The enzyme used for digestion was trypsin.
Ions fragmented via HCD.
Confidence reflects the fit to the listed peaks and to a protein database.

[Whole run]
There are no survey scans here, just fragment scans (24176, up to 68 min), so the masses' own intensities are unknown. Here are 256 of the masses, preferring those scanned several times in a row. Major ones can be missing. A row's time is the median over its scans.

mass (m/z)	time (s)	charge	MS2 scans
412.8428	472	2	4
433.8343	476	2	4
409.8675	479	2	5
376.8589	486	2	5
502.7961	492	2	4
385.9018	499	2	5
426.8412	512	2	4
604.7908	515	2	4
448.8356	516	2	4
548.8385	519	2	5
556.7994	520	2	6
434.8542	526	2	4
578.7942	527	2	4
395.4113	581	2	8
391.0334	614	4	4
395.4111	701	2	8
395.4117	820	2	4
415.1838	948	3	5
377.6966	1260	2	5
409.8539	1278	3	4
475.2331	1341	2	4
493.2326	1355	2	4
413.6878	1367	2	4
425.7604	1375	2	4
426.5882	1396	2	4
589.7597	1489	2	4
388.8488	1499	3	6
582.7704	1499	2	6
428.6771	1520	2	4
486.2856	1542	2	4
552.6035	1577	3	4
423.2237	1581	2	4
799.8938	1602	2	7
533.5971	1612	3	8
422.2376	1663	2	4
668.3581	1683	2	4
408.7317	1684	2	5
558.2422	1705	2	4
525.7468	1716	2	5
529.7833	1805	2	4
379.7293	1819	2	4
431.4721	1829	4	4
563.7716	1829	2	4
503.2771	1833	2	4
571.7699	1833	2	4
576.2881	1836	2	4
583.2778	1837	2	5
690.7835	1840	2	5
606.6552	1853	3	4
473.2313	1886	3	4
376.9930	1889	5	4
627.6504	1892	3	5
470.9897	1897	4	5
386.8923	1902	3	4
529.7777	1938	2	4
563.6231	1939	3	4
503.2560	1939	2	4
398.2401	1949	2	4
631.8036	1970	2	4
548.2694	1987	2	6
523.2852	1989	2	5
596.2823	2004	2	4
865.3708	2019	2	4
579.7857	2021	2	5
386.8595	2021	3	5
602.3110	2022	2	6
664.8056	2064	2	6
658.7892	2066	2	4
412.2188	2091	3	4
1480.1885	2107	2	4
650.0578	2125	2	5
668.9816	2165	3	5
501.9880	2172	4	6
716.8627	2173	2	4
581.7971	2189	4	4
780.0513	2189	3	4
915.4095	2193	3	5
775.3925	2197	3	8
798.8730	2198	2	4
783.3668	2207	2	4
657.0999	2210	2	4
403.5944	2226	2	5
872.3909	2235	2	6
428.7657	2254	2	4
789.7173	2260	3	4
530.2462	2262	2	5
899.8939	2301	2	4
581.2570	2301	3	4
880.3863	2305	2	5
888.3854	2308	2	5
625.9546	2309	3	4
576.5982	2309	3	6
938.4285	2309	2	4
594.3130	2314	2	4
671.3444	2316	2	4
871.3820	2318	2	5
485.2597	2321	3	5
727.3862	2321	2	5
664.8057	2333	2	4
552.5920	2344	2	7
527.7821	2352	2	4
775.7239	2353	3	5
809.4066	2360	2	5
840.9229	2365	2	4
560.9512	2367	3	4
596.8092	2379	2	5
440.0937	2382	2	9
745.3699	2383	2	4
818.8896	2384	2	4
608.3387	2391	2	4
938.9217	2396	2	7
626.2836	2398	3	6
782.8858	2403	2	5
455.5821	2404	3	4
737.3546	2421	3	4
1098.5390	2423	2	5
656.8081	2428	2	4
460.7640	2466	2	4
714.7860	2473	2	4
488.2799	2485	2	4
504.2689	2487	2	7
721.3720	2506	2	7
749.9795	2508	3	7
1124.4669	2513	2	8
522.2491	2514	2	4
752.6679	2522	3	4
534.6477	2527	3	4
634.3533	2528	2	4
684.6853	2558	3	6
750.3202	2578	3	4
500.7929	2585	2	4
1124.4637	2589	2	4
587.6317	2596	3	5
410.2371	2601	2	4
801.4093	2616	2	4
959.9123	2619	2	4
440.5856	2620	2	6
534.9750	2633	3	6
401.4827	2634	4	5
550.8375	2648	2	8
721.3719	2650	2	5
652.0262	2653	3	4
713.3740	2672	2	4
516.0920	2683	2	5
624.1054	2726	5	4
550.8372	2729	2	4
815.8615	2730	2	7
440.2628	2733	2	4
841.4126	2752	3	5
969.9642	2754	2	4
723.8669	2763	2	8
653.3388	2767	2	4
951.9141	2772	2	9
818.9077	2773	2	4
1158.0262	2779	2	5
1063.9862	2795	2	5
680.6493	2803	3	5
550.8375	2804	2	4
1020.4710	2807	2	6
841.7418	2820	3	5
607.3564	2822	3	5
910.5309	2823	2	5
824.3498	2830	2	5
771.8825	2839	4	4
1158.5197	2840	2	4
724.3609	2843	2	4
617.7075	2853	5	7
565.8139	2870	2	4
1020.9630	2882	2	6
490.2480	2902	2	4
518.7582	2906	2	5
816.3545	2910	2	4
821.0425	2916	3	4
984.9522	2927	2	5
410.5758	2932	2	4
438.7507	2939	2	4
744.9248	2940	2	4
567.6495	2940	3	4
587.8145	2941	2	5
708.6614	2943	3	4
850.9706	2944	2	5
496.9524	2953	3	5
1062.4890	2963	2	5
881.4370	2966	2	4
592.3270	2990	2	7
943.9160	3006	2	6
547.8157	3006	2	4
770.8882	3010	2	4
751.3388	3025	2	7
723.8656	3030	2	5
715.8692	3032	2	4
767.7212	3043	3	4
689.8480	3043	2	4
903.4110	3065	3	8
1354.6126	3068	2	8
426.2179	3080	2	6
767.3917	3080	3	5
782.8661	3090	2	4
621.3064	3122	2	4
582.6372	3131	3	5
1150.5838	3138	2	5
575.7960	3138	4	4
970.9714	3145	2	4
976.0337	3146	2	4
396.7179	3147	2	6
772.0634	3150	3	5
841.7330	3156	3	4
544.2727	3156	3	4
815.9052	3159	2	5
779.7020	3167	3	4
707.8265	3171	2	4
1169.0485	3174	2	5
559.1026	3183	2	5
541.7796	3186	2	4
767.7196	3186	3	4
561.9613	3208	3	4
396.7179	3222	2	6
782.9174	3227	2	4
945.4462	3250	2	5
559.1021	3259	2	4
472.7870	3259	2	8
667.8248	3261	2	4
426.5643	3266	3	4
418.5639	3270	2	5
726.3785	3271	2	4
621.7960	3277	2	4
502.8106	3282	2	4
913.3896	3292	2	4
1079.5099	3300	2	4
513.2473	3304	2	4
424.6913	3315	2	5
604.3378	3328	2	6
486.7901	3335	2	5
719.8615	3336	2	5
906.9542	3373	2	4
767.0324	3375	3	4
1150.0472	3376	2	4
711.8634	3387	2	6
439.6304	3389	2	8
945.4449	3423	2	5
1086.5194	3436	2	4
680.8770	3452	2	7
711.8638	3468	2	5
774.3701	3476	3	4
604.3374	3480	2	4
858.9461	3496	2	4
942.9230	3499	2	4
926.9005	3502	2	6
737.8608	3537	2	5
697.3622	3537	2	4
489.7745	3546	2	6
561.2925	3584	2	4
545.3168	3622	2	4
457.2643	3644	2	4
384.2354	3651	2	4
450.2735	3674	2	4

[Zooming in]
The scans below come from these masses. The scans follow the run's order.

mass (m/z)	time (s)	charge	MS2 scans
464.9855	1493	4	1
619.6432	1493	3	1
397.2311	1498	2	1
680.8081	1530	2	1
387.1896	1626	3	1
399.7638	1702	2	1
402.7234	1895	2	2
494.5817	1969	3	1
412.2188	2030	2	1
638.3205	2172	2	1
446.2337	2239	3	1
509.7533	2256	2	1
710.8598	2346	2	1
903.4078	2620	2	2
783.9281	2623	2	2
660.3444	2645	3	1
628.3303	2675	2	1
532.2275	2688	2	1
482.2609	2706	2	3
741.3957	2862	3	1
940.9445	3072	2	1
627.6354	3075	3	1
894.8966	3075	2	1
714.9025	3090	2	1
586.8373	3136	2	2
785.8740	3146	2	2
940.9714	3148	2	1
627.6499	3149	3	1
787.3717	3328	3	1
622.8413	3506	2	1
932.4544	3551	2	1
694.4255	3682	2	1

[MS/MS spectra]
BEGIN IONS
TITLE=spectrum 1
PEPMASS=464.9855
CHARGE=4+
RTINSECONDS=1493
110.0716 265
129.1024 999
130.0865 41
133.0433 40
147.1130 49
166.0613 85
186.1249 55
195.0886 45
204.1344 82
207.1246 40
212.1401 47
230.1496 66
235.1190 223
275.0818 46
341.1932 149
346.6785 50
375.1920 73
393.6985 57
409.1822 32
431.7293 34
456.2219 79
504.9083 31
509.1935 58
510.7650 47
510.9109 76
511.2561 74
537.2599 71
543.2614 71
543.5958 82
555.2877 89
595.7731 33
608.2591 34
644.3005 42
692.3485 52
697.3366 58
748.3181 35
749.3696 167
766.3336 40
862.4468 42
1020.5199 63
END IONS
Proposed sequence: TKPHC[+57.0215]NVGTIGHVDHGK
P(correct): 0.99
Peak labels: 110.0716 imm(H) | 129.1024 y1-H2O | 130.0865 y1-NH3 | 133.0433 imm(C(cam)) | 147.1130 y1 | 186.1249 y2-H2O | 195.0886 int GH | 204.1344 y2 | 207.1246 int PH-CO | 212.1401 b2-H2O | 230.1496 b2 | 235.1190 int PH | 275.0818 int C[+57.0215]N | 341.1932 y3 | 346.6785 y6(2+) | 375.1920 y7(2+) | 409.1822 int GHVD | 431.7293 y8(2+) | 456.2219 y4 | 509.1935 int PHC[+57.0215]N | 510.7650 y10(2+) | 510.9109 y14(3+) | 543.2614 y15(3+) | 543.5958 y15(3+) isotope | 555.2877 y5 | 608.2591 int PHC[+57.0215]NV | 692.3485 y6 | 697.3366 y13(2+) | 749.3696 y7 | 862.4468 y8 | 1020.5199 y10

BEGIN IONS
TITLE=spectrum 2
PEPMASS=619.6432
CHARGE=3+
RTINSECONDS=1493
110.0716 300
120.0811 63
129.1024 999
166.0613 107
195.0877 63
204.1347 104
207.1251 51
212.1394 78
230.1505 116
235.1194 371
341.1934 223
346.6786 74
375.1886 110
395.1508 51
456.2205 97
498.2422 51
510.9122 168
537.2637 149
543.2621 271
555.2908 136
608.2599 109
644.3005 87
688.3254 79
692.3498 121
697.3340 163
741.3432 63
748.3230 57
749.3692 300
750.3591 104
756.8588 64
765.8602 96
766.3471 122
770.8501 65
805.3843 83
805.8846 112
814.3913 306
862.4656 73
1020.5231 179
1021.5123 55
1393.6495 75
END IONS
The same neutral mass as scan 1, at another charge and at about the same time. Recurring here: that scan's y6, y6(2+), y7, y7(2+), y10, y13(2+), y14(3+) and y15(3+).
Proposed sequence: TKPHC[+57.0215]NVGTIGHVDHGK
P(correct): 0.99
Peak labels: 110.0716 imm(H) | 129.1024 y1-H2O | 195.0877 int GH | 204.1347 y2 | 207.1251 int PH-CO | 212.1394 b2-H2O | 230.1505 b2 | 235.1194 int PH | 341.1934 y3 | 346.6786 y6(2+) | 375.1886 y7(2+) | 395.1508 int PHC[+57.0215] | 456.2205 y4 | 498.2422 b9(2+) | 510.9122 y14(3+) | 543.2621 y15(3+) | 555.2908 y5 | 608.2599 int PHC[+57.0215]NV | 688.3254 y13-H2O(2+) | 692.3498 y6 | 697.3340 y13(2+) | 749.3692 y7 | 750.3591 b14-NH3(2+) | 756.8588 y14-H2O(2+) | 765.8602 y14(2+) | 805.3843 y15-H2O(2+) | 805.8846 y15-NH3(2+) | 814.3913 y15(2+) | 1020.5231 y10 | 1393.6495 y13

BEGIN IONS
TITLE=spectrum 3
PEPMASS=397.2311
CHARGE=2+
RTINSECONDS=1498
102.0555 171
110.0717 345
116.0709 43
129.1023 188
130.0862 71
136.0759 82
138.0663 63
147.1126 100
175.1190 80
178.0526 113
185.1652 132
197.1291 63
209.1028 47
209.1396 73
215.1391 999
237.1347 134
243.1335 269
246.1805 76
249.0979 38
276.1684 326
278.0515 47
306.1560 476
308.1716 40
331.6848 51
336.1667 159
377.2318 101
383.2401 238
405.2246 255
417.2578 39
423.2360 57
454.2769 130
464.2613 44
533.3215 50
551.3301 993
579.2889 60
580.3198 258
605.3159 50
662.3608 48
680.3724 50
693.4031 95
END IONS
Proposed sequence: LEPAHVK
P(correct): 0.98
Peak labels: 102.0555 imm(E) | 110.0717 imm(H) | 129.1023 y1-H2O | 130.0862 y1-NH3 | 147.1126 y1 | 209.1028 int AH | 209.1396 int HV-CO | 215.1391 a2 | 237.1347 int HV | 243.1335 b2 | 246.1805 y2 | 276.1684 y5(2+) | 306.1560 int PAH | 308.1716 int AHV | 331.6848 y6-H2O(2+) | 383.2401 y3 | 405.2246 int PAHV | 454.2769 y4 | 551.3301 y5 | 662.3608 y6-H2O | 680.3724 y6

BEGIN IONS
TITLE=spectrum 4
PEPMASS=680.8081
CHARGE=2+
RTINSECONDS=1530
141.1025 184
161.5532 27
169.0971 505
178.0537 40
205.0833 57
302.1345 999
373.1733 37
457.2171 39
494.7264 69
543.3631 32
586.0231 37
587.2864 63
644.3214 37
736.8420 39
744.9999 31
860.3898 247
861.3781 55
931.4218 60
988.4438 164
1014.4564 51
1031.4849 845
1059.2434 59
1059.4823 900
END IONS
Proposed sequence: RGGSASATGDAGAPAD
P(correct): 0.90
Peak labels: 141.1025 int AP-CO | 169.0971 int AP | 205.0833 y2 | 302.1345 y3 | 373.1733 y4 | 494.7264 b12(2+) | 587.2864 b7 | 860.3898 b10 | 931.4218 b11 | 988.4438 b12 | 1031.4849 a13 | 1059.4823 b13

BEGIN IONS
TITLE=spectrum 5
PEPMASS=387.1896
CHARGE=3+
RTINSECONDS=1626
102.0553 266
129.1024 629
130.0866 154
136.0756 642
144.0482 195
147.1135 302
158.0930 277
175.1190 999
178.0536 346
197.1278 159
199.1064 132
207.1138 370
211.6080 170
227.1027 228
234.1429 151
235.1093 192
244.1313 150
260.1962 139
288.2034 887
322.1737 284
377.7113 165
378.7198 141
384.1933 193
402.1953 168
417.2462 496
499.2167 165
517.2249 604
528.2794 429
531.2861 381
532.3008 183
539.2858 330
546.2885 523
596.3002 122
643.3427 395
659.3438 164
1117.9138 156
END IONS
Proposed sequence: KDSADPEEIR
P(correct): 0.99
Peak labels: 102.0553 imm(E) | 158.0930 y1-NH3 | 175.1190 y1 | 227.1027 b2-NH3 | 244.1313 b2 | 288.2034 y2 | 322.1737 y5(2+) | 402.1953 b4 | 417.2462 y3 | 499.2167 b5-H2O | 517.2249 b5 | 528.2794 y4-H2O | 546.2885 y4 | 643.3427 y5

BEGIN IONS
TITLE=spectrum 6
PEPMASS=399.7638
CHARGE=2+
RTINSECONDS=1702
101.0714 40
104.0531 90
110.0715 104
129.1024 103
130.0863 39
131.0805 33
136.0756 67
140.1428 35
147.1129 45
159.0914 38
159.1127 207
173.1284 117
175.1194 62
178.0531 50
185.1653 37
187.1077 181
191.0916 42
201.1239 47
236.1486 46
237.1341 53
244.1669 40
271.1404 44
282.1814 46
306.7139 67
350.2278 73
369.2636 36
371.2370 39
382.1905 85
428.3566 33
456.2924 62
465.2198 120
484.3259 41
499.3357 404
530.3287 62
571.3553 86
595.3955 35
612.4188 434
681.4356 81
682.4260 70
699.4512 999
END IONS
Proposed sequence: VSLVRPK
P(correct): 0.98
Peak labels: 129.1024 y1-H2O | 130.0863 y1-NH3 | 147.1129 y1 | 159.1127 a2 | 173.1284 int SL-CO | 187.1077 b2 | 201.1239 int SL | 244.1669 y2 | 282.1814 b3-H2O | 306.7139 y5(2+) | 350.2278 y6(2+) | 369.2636 int LVR | 456.2924 int SLVR | 499.3357 y4 | 595.3955 y5-NH3 | 612.4188 y5 | 681.4356 y6-H2O | 682.4260 y6-NH3 | 699.4512 y6

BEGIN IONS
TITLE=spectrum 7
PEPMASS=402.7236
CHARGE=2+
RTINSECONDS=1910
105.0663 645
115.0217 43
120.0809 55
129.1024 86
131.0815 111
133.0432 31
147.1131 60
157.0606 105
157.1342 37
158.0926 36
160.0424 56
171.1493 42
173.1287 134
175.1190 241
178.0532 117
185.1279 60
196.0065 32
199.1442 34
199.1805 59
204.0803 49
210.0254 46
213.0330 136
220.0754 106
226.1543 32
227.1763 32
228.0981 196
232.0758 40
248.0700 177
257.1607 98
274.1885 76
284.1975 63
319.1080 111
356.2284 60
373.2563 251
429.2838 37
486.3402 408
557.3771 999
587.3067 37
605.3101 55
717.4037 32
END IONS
Proposed sequence: SC[+57.0215]AIVVR
P(correct): 0.99
Peak labels: 133.0432 imm(C(cam)) | 157.1342 int AI-CO | 158.0926 y1-NH3 | 171.1493 int VV-CO | 175.1190 y1 | 185.1279 int AI | 199.1442 int VV | 204.0803 int C[+57.0215]A-CO | 220.0754 a2 | 232.0758 int C[+57.0215]A | 248.0700 b2 | 257.1607 y2-NH3 | 274.1885 y2 | 284.1975 int AIV | 319.1080 b3 | 356.2284 y3-NH3 | 373.2563 y3 | 486.3402 y4 | 557.3771 y5 | 717.4037 y6

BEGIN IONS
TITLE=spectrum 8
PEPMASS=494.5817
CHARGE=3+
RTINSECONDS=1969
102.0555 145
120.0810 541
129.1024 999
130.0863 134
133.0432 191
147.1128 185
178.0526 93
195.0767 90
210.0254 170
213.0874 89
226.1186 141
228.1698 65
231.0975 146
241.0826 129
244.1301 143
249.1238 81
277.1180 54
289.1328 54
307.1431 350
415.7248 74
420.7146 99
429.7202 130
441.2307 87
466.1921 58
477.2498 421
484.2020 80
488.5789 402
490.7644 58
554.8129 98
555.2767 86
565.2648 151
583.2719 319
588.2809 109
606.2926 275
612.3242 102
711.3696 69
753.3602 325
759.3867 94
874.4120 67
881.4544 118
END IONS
Proposed sequence: EEDKVKFEGLC[+57.0215]K
P(correct): 0.99
Peak labels: 102.0555 a1 | 120.0810 imm(F) | 129.1024 y1-H2O | 130.0863 y1-NH3 | 133.0432 imm(C(cam)) | 147.1128 y1 | 228.1698 int KV | 231.0975 a2 | 241.0826 b2-H2O | 244.1301 int DK | 249.1238 int FE-CO | 277.1180 int FE | 289.1328 y2-H2O | 307.1431 y2 | 429.7202 b7-H2O(2+) | 441.2307 y7(2+) | 477.2498 y4 | 484.2020 b4-H2O | 488.5789 parent-H2O(3+) | 490.7644 y8(2+) | 554.8129 y9(2+) | 583.2719 b5-H2O | 588.2809 y5-H2O | 606.2926 y5 | 612.3242 y10(2+) | 711.3696 b6-H2O | 753.3602 y6 | 881.4544 y7

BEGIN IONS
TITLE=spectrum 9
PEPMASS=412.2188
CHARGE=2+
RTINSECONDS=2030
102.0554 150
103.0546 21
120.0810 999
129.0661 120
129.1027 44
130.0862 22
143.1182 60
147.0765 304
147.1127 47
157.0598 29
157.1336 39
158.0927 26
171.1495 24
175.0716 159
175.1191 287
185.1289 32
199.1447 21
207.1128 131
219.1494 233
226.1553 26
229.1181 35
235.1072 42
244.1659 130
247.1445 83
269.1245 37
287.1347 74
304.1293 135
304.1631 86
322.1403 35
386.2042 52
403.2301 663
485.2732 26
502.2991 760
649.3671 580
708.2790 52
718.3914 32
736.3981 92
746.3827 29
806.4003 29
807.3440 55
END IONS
Proposed sequence: SSFVVER
P(correct): 0.99
Peak labels: 102.0554 imm(E) | 120.0810 imm(F) | 147.0765 a2 | 157.0598 b2-H2O | 158.0927 y1-NH3 | 171.1495 int VV-CO | 175.0716 b2 | 175.1191 y1 | 199.1447 int VV | 207.1128 int SF-CO | 219.1494 int FV-CO | 229.1181 int VE | 235.1072 int SF | 247.1445 int FV | 287.1347 y2-NH3 | 304.1293 b3-H2O | 304.1631 y2 | 322.1403 b3 | 386.2042 y3-NH3 | 403.2301 y3 | 485.2732 y4-NH3 | 502.2991 y4 | 649.3671 y5 | 718.3914 y6-H2O | 736.3981 y6

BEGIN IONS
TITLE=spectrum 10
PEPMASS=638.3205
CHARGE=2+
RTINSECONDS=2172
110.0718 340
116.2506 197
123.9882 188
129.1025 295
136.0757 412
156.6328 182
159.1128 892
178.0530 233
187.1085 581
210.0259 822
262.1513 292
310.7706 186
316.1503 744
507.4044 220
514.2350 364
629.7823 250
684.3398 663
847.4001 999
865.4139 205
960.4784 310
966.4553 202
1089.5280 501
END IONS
Proposed sequence: SVEIYGIHDSR
P(correct): 0.99
Peak labels: 110.0718 imm(H) | 136.0757 imm(Y) | 159.1128 a2 | 187.1085 b2 | 262.1513 y2 | 316.1503 b3 | 514.2350 y4 | 684.3398 y6 | 847.4001 y7 | 960.4784 y8 | 1089.5280 y9

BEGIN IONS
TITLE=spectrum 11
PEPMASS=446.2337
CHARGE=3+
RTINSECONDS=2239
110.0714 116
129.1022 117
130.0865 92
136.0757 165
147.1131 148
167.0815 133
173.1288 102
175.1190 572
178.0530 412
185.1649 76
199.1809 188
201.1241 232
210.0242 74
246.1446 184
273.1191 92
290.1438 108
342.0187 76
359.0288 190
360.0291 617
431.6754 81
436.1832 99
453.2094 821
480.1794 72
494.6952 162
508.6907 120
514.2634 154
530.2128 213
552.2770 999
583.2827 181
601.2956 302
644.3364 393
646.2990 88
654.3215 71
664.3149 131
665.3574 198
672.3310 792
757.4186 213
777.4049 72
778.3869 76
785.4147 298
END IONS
Proposed sequence: ERLDSAIVYDR
P(correct): 0.99
Peak labels: 136.0757 imm(Y) | 175.1190 y1 | 273.1191 y2-NH3 | 290.1438 y2 | 436.1832 y3-NH3 | 453.2094 y3 | 514.2634 b4 | 552.2770 y4 | 583.2827 b5-H2O | 601.2956 b5 | 644.3364 a6 | 654.3215 b6-H2O | 665.3574 y5 | 672.3310 b6 | 757.4186 a7 | 785.4147 b7

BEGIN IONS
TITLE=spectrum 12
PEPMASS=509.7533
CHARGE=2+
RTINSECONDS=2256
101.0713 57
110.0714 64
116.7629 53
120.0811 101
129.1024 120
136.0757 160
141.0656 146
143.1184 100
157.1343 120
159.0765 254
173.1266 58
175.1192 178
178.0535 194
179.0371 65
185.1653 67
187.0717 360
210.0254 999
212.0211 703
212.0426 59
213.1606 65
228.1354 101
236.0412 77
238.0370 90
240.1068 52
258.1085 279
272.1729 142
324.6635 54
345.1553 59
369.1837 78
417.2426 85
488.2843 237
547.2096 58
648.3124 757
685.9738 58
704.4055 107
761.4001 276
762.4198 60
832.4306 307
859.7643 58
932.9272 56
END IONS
Proposed sequence: GEALC[+57.0215]ALER
P(correct): 0.99
Peak labels: 159.0765 a2 | 175.1192 y1 | 187.0717 b2 | 258.1085 b3 | 324.6635 y5(2+) | 417.2426 y3 | 488.2843 y4 | 648.3124 y5 | 761.4001 y6 | 832.4306 y7

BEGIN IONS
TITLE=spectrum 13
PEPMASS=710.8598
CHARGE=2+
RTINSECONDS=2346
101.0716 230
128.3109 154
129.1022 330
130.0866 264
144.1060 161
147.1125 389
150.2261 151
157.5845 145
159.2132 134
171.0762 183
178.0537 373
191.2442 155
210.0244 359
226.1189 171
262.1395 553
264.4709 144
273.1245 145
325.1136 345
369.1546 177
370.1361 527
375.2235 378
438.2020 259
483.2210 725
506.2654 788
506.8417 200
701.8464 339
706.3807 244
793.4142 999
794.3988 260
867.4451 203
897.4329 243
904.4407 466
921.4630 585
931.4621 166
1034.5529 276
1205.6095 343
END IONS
Proposed sequence: QSGNIQSTVMLDK
P(correct): 0.99
Peak labels: 101.0716 a1 | 129.1022 y1-H2O | 130.0866 y1-NH3 | 147.1125 y1 | 262.1395 y2 | 369.1546 b4-H2O | 370.1361 b4-NH3 | 375.2235 y3 | 483.2210 b5-NH3 | 506.2654 y4 | 701.8464 parent-H2O(2+) | 706.3807 y6 | 793.4142 y7 | 897.4329 b9-H2O | 904.4407 y8-NH3 | 921.4630 y8 | 1034.5529 y9 | 1205.6095 y11

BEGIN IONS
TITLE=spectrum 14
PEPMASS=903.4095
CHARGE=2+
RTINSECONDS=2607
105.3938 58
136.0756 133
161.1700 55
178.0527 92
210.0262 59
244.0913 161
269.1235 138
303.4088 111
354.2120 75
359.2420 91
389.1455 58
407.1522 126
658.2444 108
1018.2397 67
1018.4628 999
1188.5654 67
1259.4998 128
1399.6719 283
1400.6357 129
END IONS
Proposed sequence: QDYPNGIPEC[+57.0215]GTDALR
P(correct): 0.90
Peak labels: 136.0756 imm(Y) | 244.0913 b2 | 269.1235 int PNG | 359.2420 y3 | 389.1455 b3-H2O | 407.1522 b3 | 658.2444 b6-NH3 | 1018.4628 y9 | 1188.5654 y11 | 1399.6719 y13

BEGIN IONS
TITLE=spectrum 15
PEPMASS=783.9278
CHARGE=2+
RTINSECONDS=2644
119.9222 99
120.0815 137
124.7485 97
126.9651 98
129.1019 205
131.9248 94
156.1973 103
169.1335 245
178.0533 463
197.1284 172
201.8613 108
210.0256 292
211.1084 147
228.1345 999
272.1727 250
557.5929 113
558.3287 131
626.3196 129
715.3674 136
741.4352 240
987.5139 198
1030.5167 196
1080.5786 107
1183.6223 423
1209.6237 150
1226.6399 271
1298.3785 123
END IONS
Proposed sequence: LNIPVSEVNPR[+0.9840]EAK
P(correct): 0.75
Other possibilities: LNIPVSEVN[+0.9840]PREAK, probability 0.05; anything else, probability 0.20
Peak labels, assuming the first: 129.1019 y1-H2O | 211.1084 b2-NH3 | 228.1345 b2 | 715.3674 y6 | 1030.5167 y9 | 1209.6237 y11-NH3 | 1226.6399 y11

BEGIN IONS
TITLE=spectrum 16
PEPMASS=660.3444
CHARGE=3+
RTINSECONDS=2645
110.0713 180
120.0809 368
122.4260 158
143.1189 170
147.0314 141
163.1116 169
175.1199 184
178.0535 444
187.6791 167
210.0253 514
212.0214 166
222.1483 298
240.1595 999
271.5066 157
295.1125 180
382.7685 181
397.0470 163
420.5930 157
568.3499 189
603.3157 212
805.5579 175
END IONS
Proposed sequence: none found

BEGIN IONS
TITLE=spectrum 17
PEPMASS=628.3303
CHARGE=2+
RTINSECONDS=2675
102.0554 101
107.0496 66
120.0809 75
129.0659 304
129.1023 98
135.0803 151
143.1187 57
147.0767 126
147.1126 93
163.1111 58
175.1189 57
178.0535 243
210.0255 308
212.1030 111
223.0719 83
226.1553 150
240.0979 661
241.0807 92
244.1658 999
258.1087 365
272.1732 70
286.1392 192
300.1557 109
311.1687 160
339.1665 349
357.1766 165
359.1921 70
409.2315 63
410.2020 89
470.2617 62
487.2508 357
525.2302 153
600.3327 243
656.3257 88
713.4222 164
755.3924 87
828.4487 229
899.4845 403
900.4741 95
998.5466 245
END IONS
Proposed sequence: EQVADLIGADPK
P(correct): 0.99
Peak labels: 102.0554 a1 | 129.0659 int GA | 129.1023 y1-H2O | 147.1126 y1 | 226.1553 y2-H2O | 240.0979 b2-H2O | 241.0807 b2-NH3 | 244.1658 y2 | 258.1087 b2 | 286.1392 int VAD | 300.1557 int ADL | 339.1665 b3-H2O | 357.1766 b3 | 359.1921 y3 | 410.2020 b4-H2O | 487.2508 y5 | 525.2302 b5-H2O | 600.3327 y6 | 656.3257 b6 | 713.4222 y7 | 828.4487 y8 | 899.4845 y9 | 998.5466 y10

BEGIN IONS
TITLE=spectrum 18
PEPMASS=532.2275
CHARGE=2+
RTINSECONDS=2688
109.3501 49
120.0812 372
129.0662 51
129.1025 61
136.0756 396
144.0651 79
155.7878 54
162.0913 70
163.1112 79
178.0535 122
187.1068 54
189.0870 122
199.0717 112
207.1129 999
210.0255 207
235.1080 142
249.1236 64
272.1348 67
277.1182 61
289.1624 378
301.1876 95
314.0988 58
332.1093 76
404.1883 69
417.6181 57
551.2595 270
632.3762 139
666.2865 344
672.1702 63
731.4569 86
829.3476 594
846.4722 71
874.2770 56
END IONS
Proposed sequence: SFYDFDNR
P(correct): 0.99
Peak labels: 120.0812 imm(F) | 136.0756 imm(Y) | 207.1129 a2 | 235.1080 b2 | 272.1348 y2-NH3 | 289.1624 y2 | 404.1883 y3 | 551.2595 y4 | 666.2865 y5 | 829.3476 y6
Looks chimeric with: DTDVAFIGPK (2+), giving 301.1876 y3 | 332.1093 b3 | 632.3762 y6 | 846.4722 y8

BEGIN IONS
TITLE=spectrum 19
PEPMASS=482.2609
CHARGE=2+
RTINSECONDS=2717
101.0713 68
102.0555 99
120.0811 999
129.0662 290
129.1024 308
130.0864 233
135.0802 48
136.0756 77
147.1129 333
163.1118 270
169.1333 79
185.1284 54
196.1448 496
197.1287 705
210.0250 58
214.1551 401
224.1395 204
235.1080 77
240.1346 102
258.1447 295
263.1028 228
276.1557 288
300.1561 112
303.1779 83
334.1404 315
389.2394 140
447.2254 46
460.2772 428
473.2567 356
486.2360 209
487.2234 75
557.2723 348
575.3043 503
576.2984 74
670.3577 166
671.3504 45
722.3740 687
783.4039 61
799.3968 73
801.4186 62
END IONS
Proposed sequence: QIFDALEK
P(correct): 0.99
Peak labels: 101.0713 a1 | 102.0555 imm(E) | 120.0811 imm(F) | 129.1024 y1-H2O | 130.0864 y1-NH3 | 147.1129 y1 | 185.1284 int AL | 214.1551 a2 | 224.1395 b2-H2O | 235.1080 int FD-CO | 258.1447 y2-H2O | 263.1028 int FD | 276.1557 y2 | 300.1561 int DAL | 334.1404 int FDA | 389.2394 y3 | 447.2254 int IFDA | 460.2772 y4 | 473.2567 parent-H2O(2+) | 486.2360 b4-H2O | 487.2234 b4-NH3 | 557.2723 b5-H2O | 575.3043 y5 | 670.3577 b6-H2O | 722.3740 y6 | 799.3968 b7-H2O

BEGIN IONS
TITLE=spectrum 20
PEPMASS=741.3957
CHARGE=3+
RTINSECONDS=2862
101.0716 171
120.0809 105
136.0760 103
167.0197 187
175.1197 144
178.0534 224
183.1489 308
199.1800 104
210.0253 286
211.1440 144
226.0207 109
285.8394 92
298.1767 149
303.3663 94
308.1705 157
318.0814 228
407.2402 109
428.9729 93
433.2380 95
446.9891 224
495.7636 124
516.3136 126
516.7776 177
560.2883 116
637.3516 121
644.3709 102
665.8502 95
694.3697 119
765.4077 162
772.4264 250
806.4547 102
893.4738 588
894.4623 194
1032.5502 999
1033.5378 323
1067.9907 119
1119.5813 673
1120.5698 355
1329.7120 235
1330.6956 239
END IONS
Proposed sequence: LGHVVMGAQPLSPYQQLVER
P(correct): 0.99
Peak labels: 101.0716 imm(Q) | 136.0760 imm(Y) | 175.1197 y1 | 183.1489 int PL-CO | 211.1440 int PL | 298.1767 int PLS | 308.1705 b3 | 407.2402 b4 | 495.7636 b10(2+) | 516.3136 y4 | 516.7776 y8(2+) | 560.2883 y9(2+) | 637.3516 b6 | 644.3709 y5 | 694.3697 b7 | 765.4077 b8 | 772.4264 y6 | 893.4738 b9 | 1032.5502 y8 | 1119.5813 y9 | 1329.7120 y11

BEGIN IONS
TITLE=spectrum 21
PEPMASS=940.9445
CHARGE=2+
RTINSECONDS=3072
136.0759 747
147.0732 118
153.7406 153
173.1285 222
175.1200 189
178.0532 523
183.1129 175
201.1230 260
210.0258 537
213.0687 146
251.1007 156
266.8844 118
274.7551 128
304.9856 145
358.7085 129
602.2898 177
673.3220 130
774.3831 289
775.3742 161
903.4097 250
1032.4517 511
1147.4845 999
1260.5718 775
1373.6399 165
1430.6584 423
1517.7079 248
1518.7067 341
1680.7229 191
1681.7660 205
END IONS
Proposed sequence: VTYSGLLDEETAYTYR
P(correct): 0.90
Peak labels: 136.0759 imm(Y) | 173.1285 a2 | 175.1200 y1 | 183.1129 b2-H2O | 201.1230 b2 | 251.1007 int YS | 602.2898 y4 | 673.3220 y5 | 774.3831 y6 | 903.4097 y7 | 1032.4517 y8 | 1147.4845 y9 | 1260.5718 y10 | 1373.6399 y11 | 1430.6584 y12 | 1517.7079 y13 | 1518.7067 y13 isotope

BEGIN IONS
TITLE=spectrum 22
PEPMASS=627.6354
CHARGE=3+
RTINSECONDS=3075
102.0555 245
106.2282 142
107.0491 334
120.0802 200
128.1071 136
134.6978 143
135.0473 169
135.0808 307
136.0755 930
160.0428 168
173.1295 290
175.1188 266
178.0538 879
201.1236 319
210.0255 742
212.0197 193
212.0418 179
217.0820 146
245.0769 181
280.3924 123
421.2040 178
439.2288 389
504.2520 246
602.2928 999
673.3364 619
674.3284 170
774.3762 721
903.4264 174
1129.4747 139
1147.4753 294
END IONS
Same neutral mass as scan 21, in a different charge state and at about the same time. Recurring here: scan 21's b2, y1, y4, y5, y6, y7 and y9.
Proposed sequence: VTYSGLLDEETAYTYR
P(correct): 0.99
Peak labels: 102.0555 imm(E) | 136.0755 imm(Y) | 173.1295 a2 | 175.1188 y1 | 201.1236 b2 | 217.0820 int DE-CO | 245.0769 int DE | 439.2288 y3 | 602.2928 y4 | 673.3364 y5 | 774.3762 y6 | 903.4264 y7 | 1129.4747 y9-H2O | 1147.4753 y9

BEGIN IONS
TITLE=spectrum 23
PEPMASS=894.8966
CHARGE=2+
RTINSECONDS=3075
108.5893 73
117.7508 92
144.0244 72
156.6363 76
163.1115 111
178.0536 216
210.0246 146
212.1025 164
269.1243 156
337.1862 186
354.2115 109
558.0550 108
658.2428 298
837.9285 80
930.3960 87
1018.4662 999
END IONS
Proposed sequence: [-17.0265]-QDYPNGIPEC[+57.0215]GTDALR
P(correct): 0.60
Other possibilities: anything else, probability 0.40
Peak labels: 212.1025 int PN | 269.1243 int PNG | 658.2428 b6 | 1018.4662 y9

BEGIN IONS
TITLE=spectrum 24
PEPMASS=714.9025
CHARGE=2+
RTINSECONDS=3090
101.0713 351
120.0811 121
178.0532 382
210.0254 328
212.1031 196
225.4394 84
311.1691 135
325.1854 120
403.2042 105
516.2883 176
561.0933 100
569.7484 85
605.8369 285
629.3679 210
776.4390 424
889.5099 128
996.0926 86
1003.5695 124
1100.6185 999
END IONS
Proposed sequence: ISQPNIFILNNR
P(correct): 0.99
Peak labels: 101.0713 imm(Q) | 120.0811 imm(F) | 212.1031 int PN | 311.1691 b3-H2O | 325.1854 int PNI | 403.2042 y3 | 516.2883 y4 | 629.3679 y5 | 776.4390 y6 | 1003.5695 y8 | 1100.6185 y9

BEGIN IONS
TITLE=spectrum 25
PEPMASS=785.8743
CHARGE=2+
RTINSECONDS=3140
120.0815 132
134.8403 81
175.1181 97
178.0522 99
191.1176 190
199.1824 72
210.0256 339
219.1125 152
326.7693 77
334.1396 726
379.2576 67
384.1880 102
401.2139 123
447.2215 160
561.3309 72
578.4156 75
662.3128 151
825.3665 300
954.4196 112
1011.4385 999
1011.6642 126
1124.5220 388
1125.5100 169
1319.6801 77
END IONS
Proposed sequence: AFDLLGEYSSSPER
P(correct): 0.99
Peak labels: 120.0815 imm(F) | 175.1181 y1 | 191.1176 a2 | 219.1125 b2 | 334.1396 b3 | 384.1880 y3-NH3 | 401.2139 y3 | 447.2215 b4 | 662.3128 y6 | 825.3665 y7 | 954.4196 y8 | 1011.4385 y9 | 1124.5220 y10

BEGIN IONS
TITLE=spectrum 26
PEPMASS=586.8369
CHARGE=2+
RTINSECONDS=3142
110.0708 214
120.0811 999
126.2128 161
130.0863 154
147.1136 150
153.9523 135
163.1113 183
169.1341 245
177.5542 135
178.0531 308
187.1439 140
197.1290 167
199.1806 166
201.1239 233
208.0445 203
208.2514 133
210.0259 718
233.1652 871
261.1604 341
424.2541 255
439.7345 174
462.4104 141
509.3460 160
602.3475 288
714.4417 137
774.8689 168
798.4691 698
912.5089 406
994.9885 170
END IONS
Proposed sequence: unknown

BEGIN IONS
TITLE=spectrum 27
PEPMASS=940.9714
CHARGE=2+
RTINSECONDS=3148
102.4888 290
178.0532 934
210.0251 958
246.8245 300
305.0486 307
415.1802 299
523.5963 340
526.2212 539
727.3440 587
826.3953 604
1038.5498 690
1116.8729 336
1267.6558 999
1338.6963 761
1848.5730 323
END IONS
Proposed sequence: QADDLATQVLVSSGYASR
P(correct): 0.90
Peak labels: 415.1802 int ADDL | 526.2212 b5-NH3 | 727.3440 y7 | 826.3953 y8 | 1038.5498 y10 | 1267.6558 y12 | 1338.6963 y13

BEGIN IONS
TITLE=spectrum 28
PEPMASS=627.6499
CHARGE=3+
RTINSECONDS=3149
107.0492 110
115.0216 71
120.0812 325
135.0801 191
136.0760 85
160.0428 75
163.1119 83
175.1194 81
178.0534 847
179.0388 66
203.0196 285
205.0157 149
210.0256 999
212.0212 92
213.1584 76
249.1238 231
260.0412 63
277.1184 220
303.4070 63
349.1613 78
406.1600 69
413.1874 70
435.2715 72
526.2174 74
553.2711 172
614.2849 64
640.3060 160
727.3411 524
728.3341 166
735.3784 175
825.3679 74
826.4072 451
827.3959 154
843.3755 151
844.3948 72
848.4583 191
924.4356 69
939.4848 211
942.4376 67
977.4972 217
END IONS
Proposed sequence: QADDLATQVLVSSGYASR
P(correct): 0.90
Peak labels: 136.0760 imm(Y) | 175.1194 y1 | 526.2174 b5-NH3 | 553.2711 y5 | 614.2849 b6 | 640.3060 y6 | 727.3411 y7 | 825.3679 b8-H2O | 826.4072 y8 | 843.3755 b8 | 924.4356 b9-H2O | 939.4848 y9 | 942.4376 b9
Looks chimeric with: FEELNADLFR (2+), giving 277.1184 b2 | 406.1600 b3 | 435.2715 y3 | 735.3784 y6 | 848.4583 y7

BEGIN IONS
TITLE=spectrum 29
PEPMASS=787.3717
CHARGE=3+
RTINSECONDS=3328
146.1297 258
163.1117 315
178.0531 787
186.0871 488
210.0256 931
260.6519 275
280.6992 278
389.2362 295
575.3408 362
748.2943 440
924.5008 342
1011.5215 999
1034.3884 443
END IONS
Proposed sequence: GQPM[+15.9949]QM[+15.9949]LDSDTISSYVSVIEK
P(correct): 0.90
Peak labels: 186.0871 b2 | 389.2362 y3 | 575.3408 y5 | 748.2943 int PM[+15.9949]QM[+15.9949]LD | 924.5008 y8 | 1011.5215 y9

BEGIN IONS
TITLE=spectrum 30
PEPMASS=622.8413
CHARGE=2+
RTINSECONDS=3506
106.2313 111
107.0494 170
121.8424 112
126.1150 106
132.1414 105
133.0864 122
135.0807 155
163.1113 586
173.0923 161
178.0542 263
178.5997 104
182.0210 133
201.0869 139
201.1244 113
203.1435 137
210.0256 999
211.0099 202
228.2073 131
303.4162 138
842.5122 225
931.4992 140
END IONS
Proposed sequence: unassigned

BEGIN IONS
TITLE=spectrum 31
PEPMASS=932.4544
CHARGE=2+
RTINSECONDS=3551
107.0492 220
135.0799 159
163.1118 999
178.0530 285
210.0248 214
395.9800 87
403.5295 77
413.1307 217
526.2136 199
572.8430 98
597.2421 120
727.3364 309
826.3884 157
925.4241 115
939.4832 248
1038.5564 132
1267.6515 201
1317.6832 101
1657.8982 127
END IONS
Compared with scan 28, the neutral mass is about 17.03 Da lighter. The peaks in common include that scan's y7 and y9. Moved by the same mass: scan 28's b6 to 597.2421, b9 to 925.4241.
Proposed sequence: [-17.0265]-QADDLATQVLVSSGYASR
P(correct): 0.90
Peak labels: 413.1307 b4 | 526.2136 b5 | 597.2421 b6 | 727.3364 y7 | 925.4241 b9 | 939.4832 y9 | 1038.5564 y10 | 1267.6515 y12

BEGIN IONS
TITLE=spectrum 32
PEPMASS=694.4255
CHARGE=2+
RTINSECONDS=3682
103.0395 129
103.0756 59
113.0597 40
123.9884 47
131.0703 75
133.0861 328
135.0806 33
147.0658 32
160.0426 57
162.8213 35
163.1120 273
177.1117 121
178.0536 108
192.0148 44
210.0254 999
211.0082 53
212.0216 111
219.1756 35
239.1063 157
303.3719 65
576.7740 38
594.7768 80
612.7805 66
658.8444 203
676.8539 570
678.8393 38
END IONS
Proposed sequence: not identified

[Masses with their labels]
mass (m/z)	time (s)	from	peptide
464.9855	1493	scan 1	TKPHC[+57.0215]NVGTIGHVDHGK
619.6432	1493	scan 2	TKPHC[+57.0215]NVGTIGHVDHGK
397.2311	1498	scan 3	LEPAHVK
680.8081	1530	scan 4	RGGSASATGDAGAPAD
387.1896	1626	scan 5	KDSADPEEIR
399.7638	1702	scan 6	VSLVRPK
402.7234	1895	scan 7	SC[+57.0215]AIVVR
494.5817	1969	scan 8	EEDKVKFEGLC[+57.0215]K
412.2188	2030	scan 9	SSFVVER
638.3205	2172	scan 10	SVEIYGIHDSR
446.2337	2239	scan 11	ERLDSAIVYDR
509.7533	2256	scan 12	GEALC[+57.0215]ALER
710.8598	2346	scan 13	QSGNIQSTVMLDK
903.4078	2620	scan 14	QDYPNGIPEC[+57.0215]GTDALR
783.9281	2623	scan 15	LNIPVSEVNPR[+0.9840]EAK (uncertain)
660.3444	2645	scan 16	unassigned
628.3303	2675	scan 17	EQVADLIGADPK
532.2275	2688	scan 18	SFYDFDNR
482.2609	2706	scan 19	QIFDALEK
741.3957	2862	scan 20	LGHVVMGAQPLSPYQQLVER
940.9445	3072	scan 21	VTYSGLLDEETAYTYR
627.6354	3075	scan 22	VTYSGLLDEETAYTYR
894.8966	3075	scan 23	[-17.0265]-QDYPNGIPEC[+57.0215]GTDALR (uncertain)
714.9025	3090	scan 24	ISQPNIFILNNR
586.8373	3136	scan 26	unassigned
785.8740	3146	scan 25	AFDLLGEYSSSPER
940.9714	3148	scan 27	QADDLATQVLVSSGYASR
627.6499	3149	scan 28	QADDLATQVLVSSGYASR
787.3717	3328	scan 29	GQPM[+15.9949]QM[+15.9949]LDSDTISSYVSVIEK
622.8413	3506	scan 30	unassigned
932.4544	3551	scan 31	[-17.0265]-QADDLATQVLVSSGYASR
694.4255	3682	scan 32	unassigned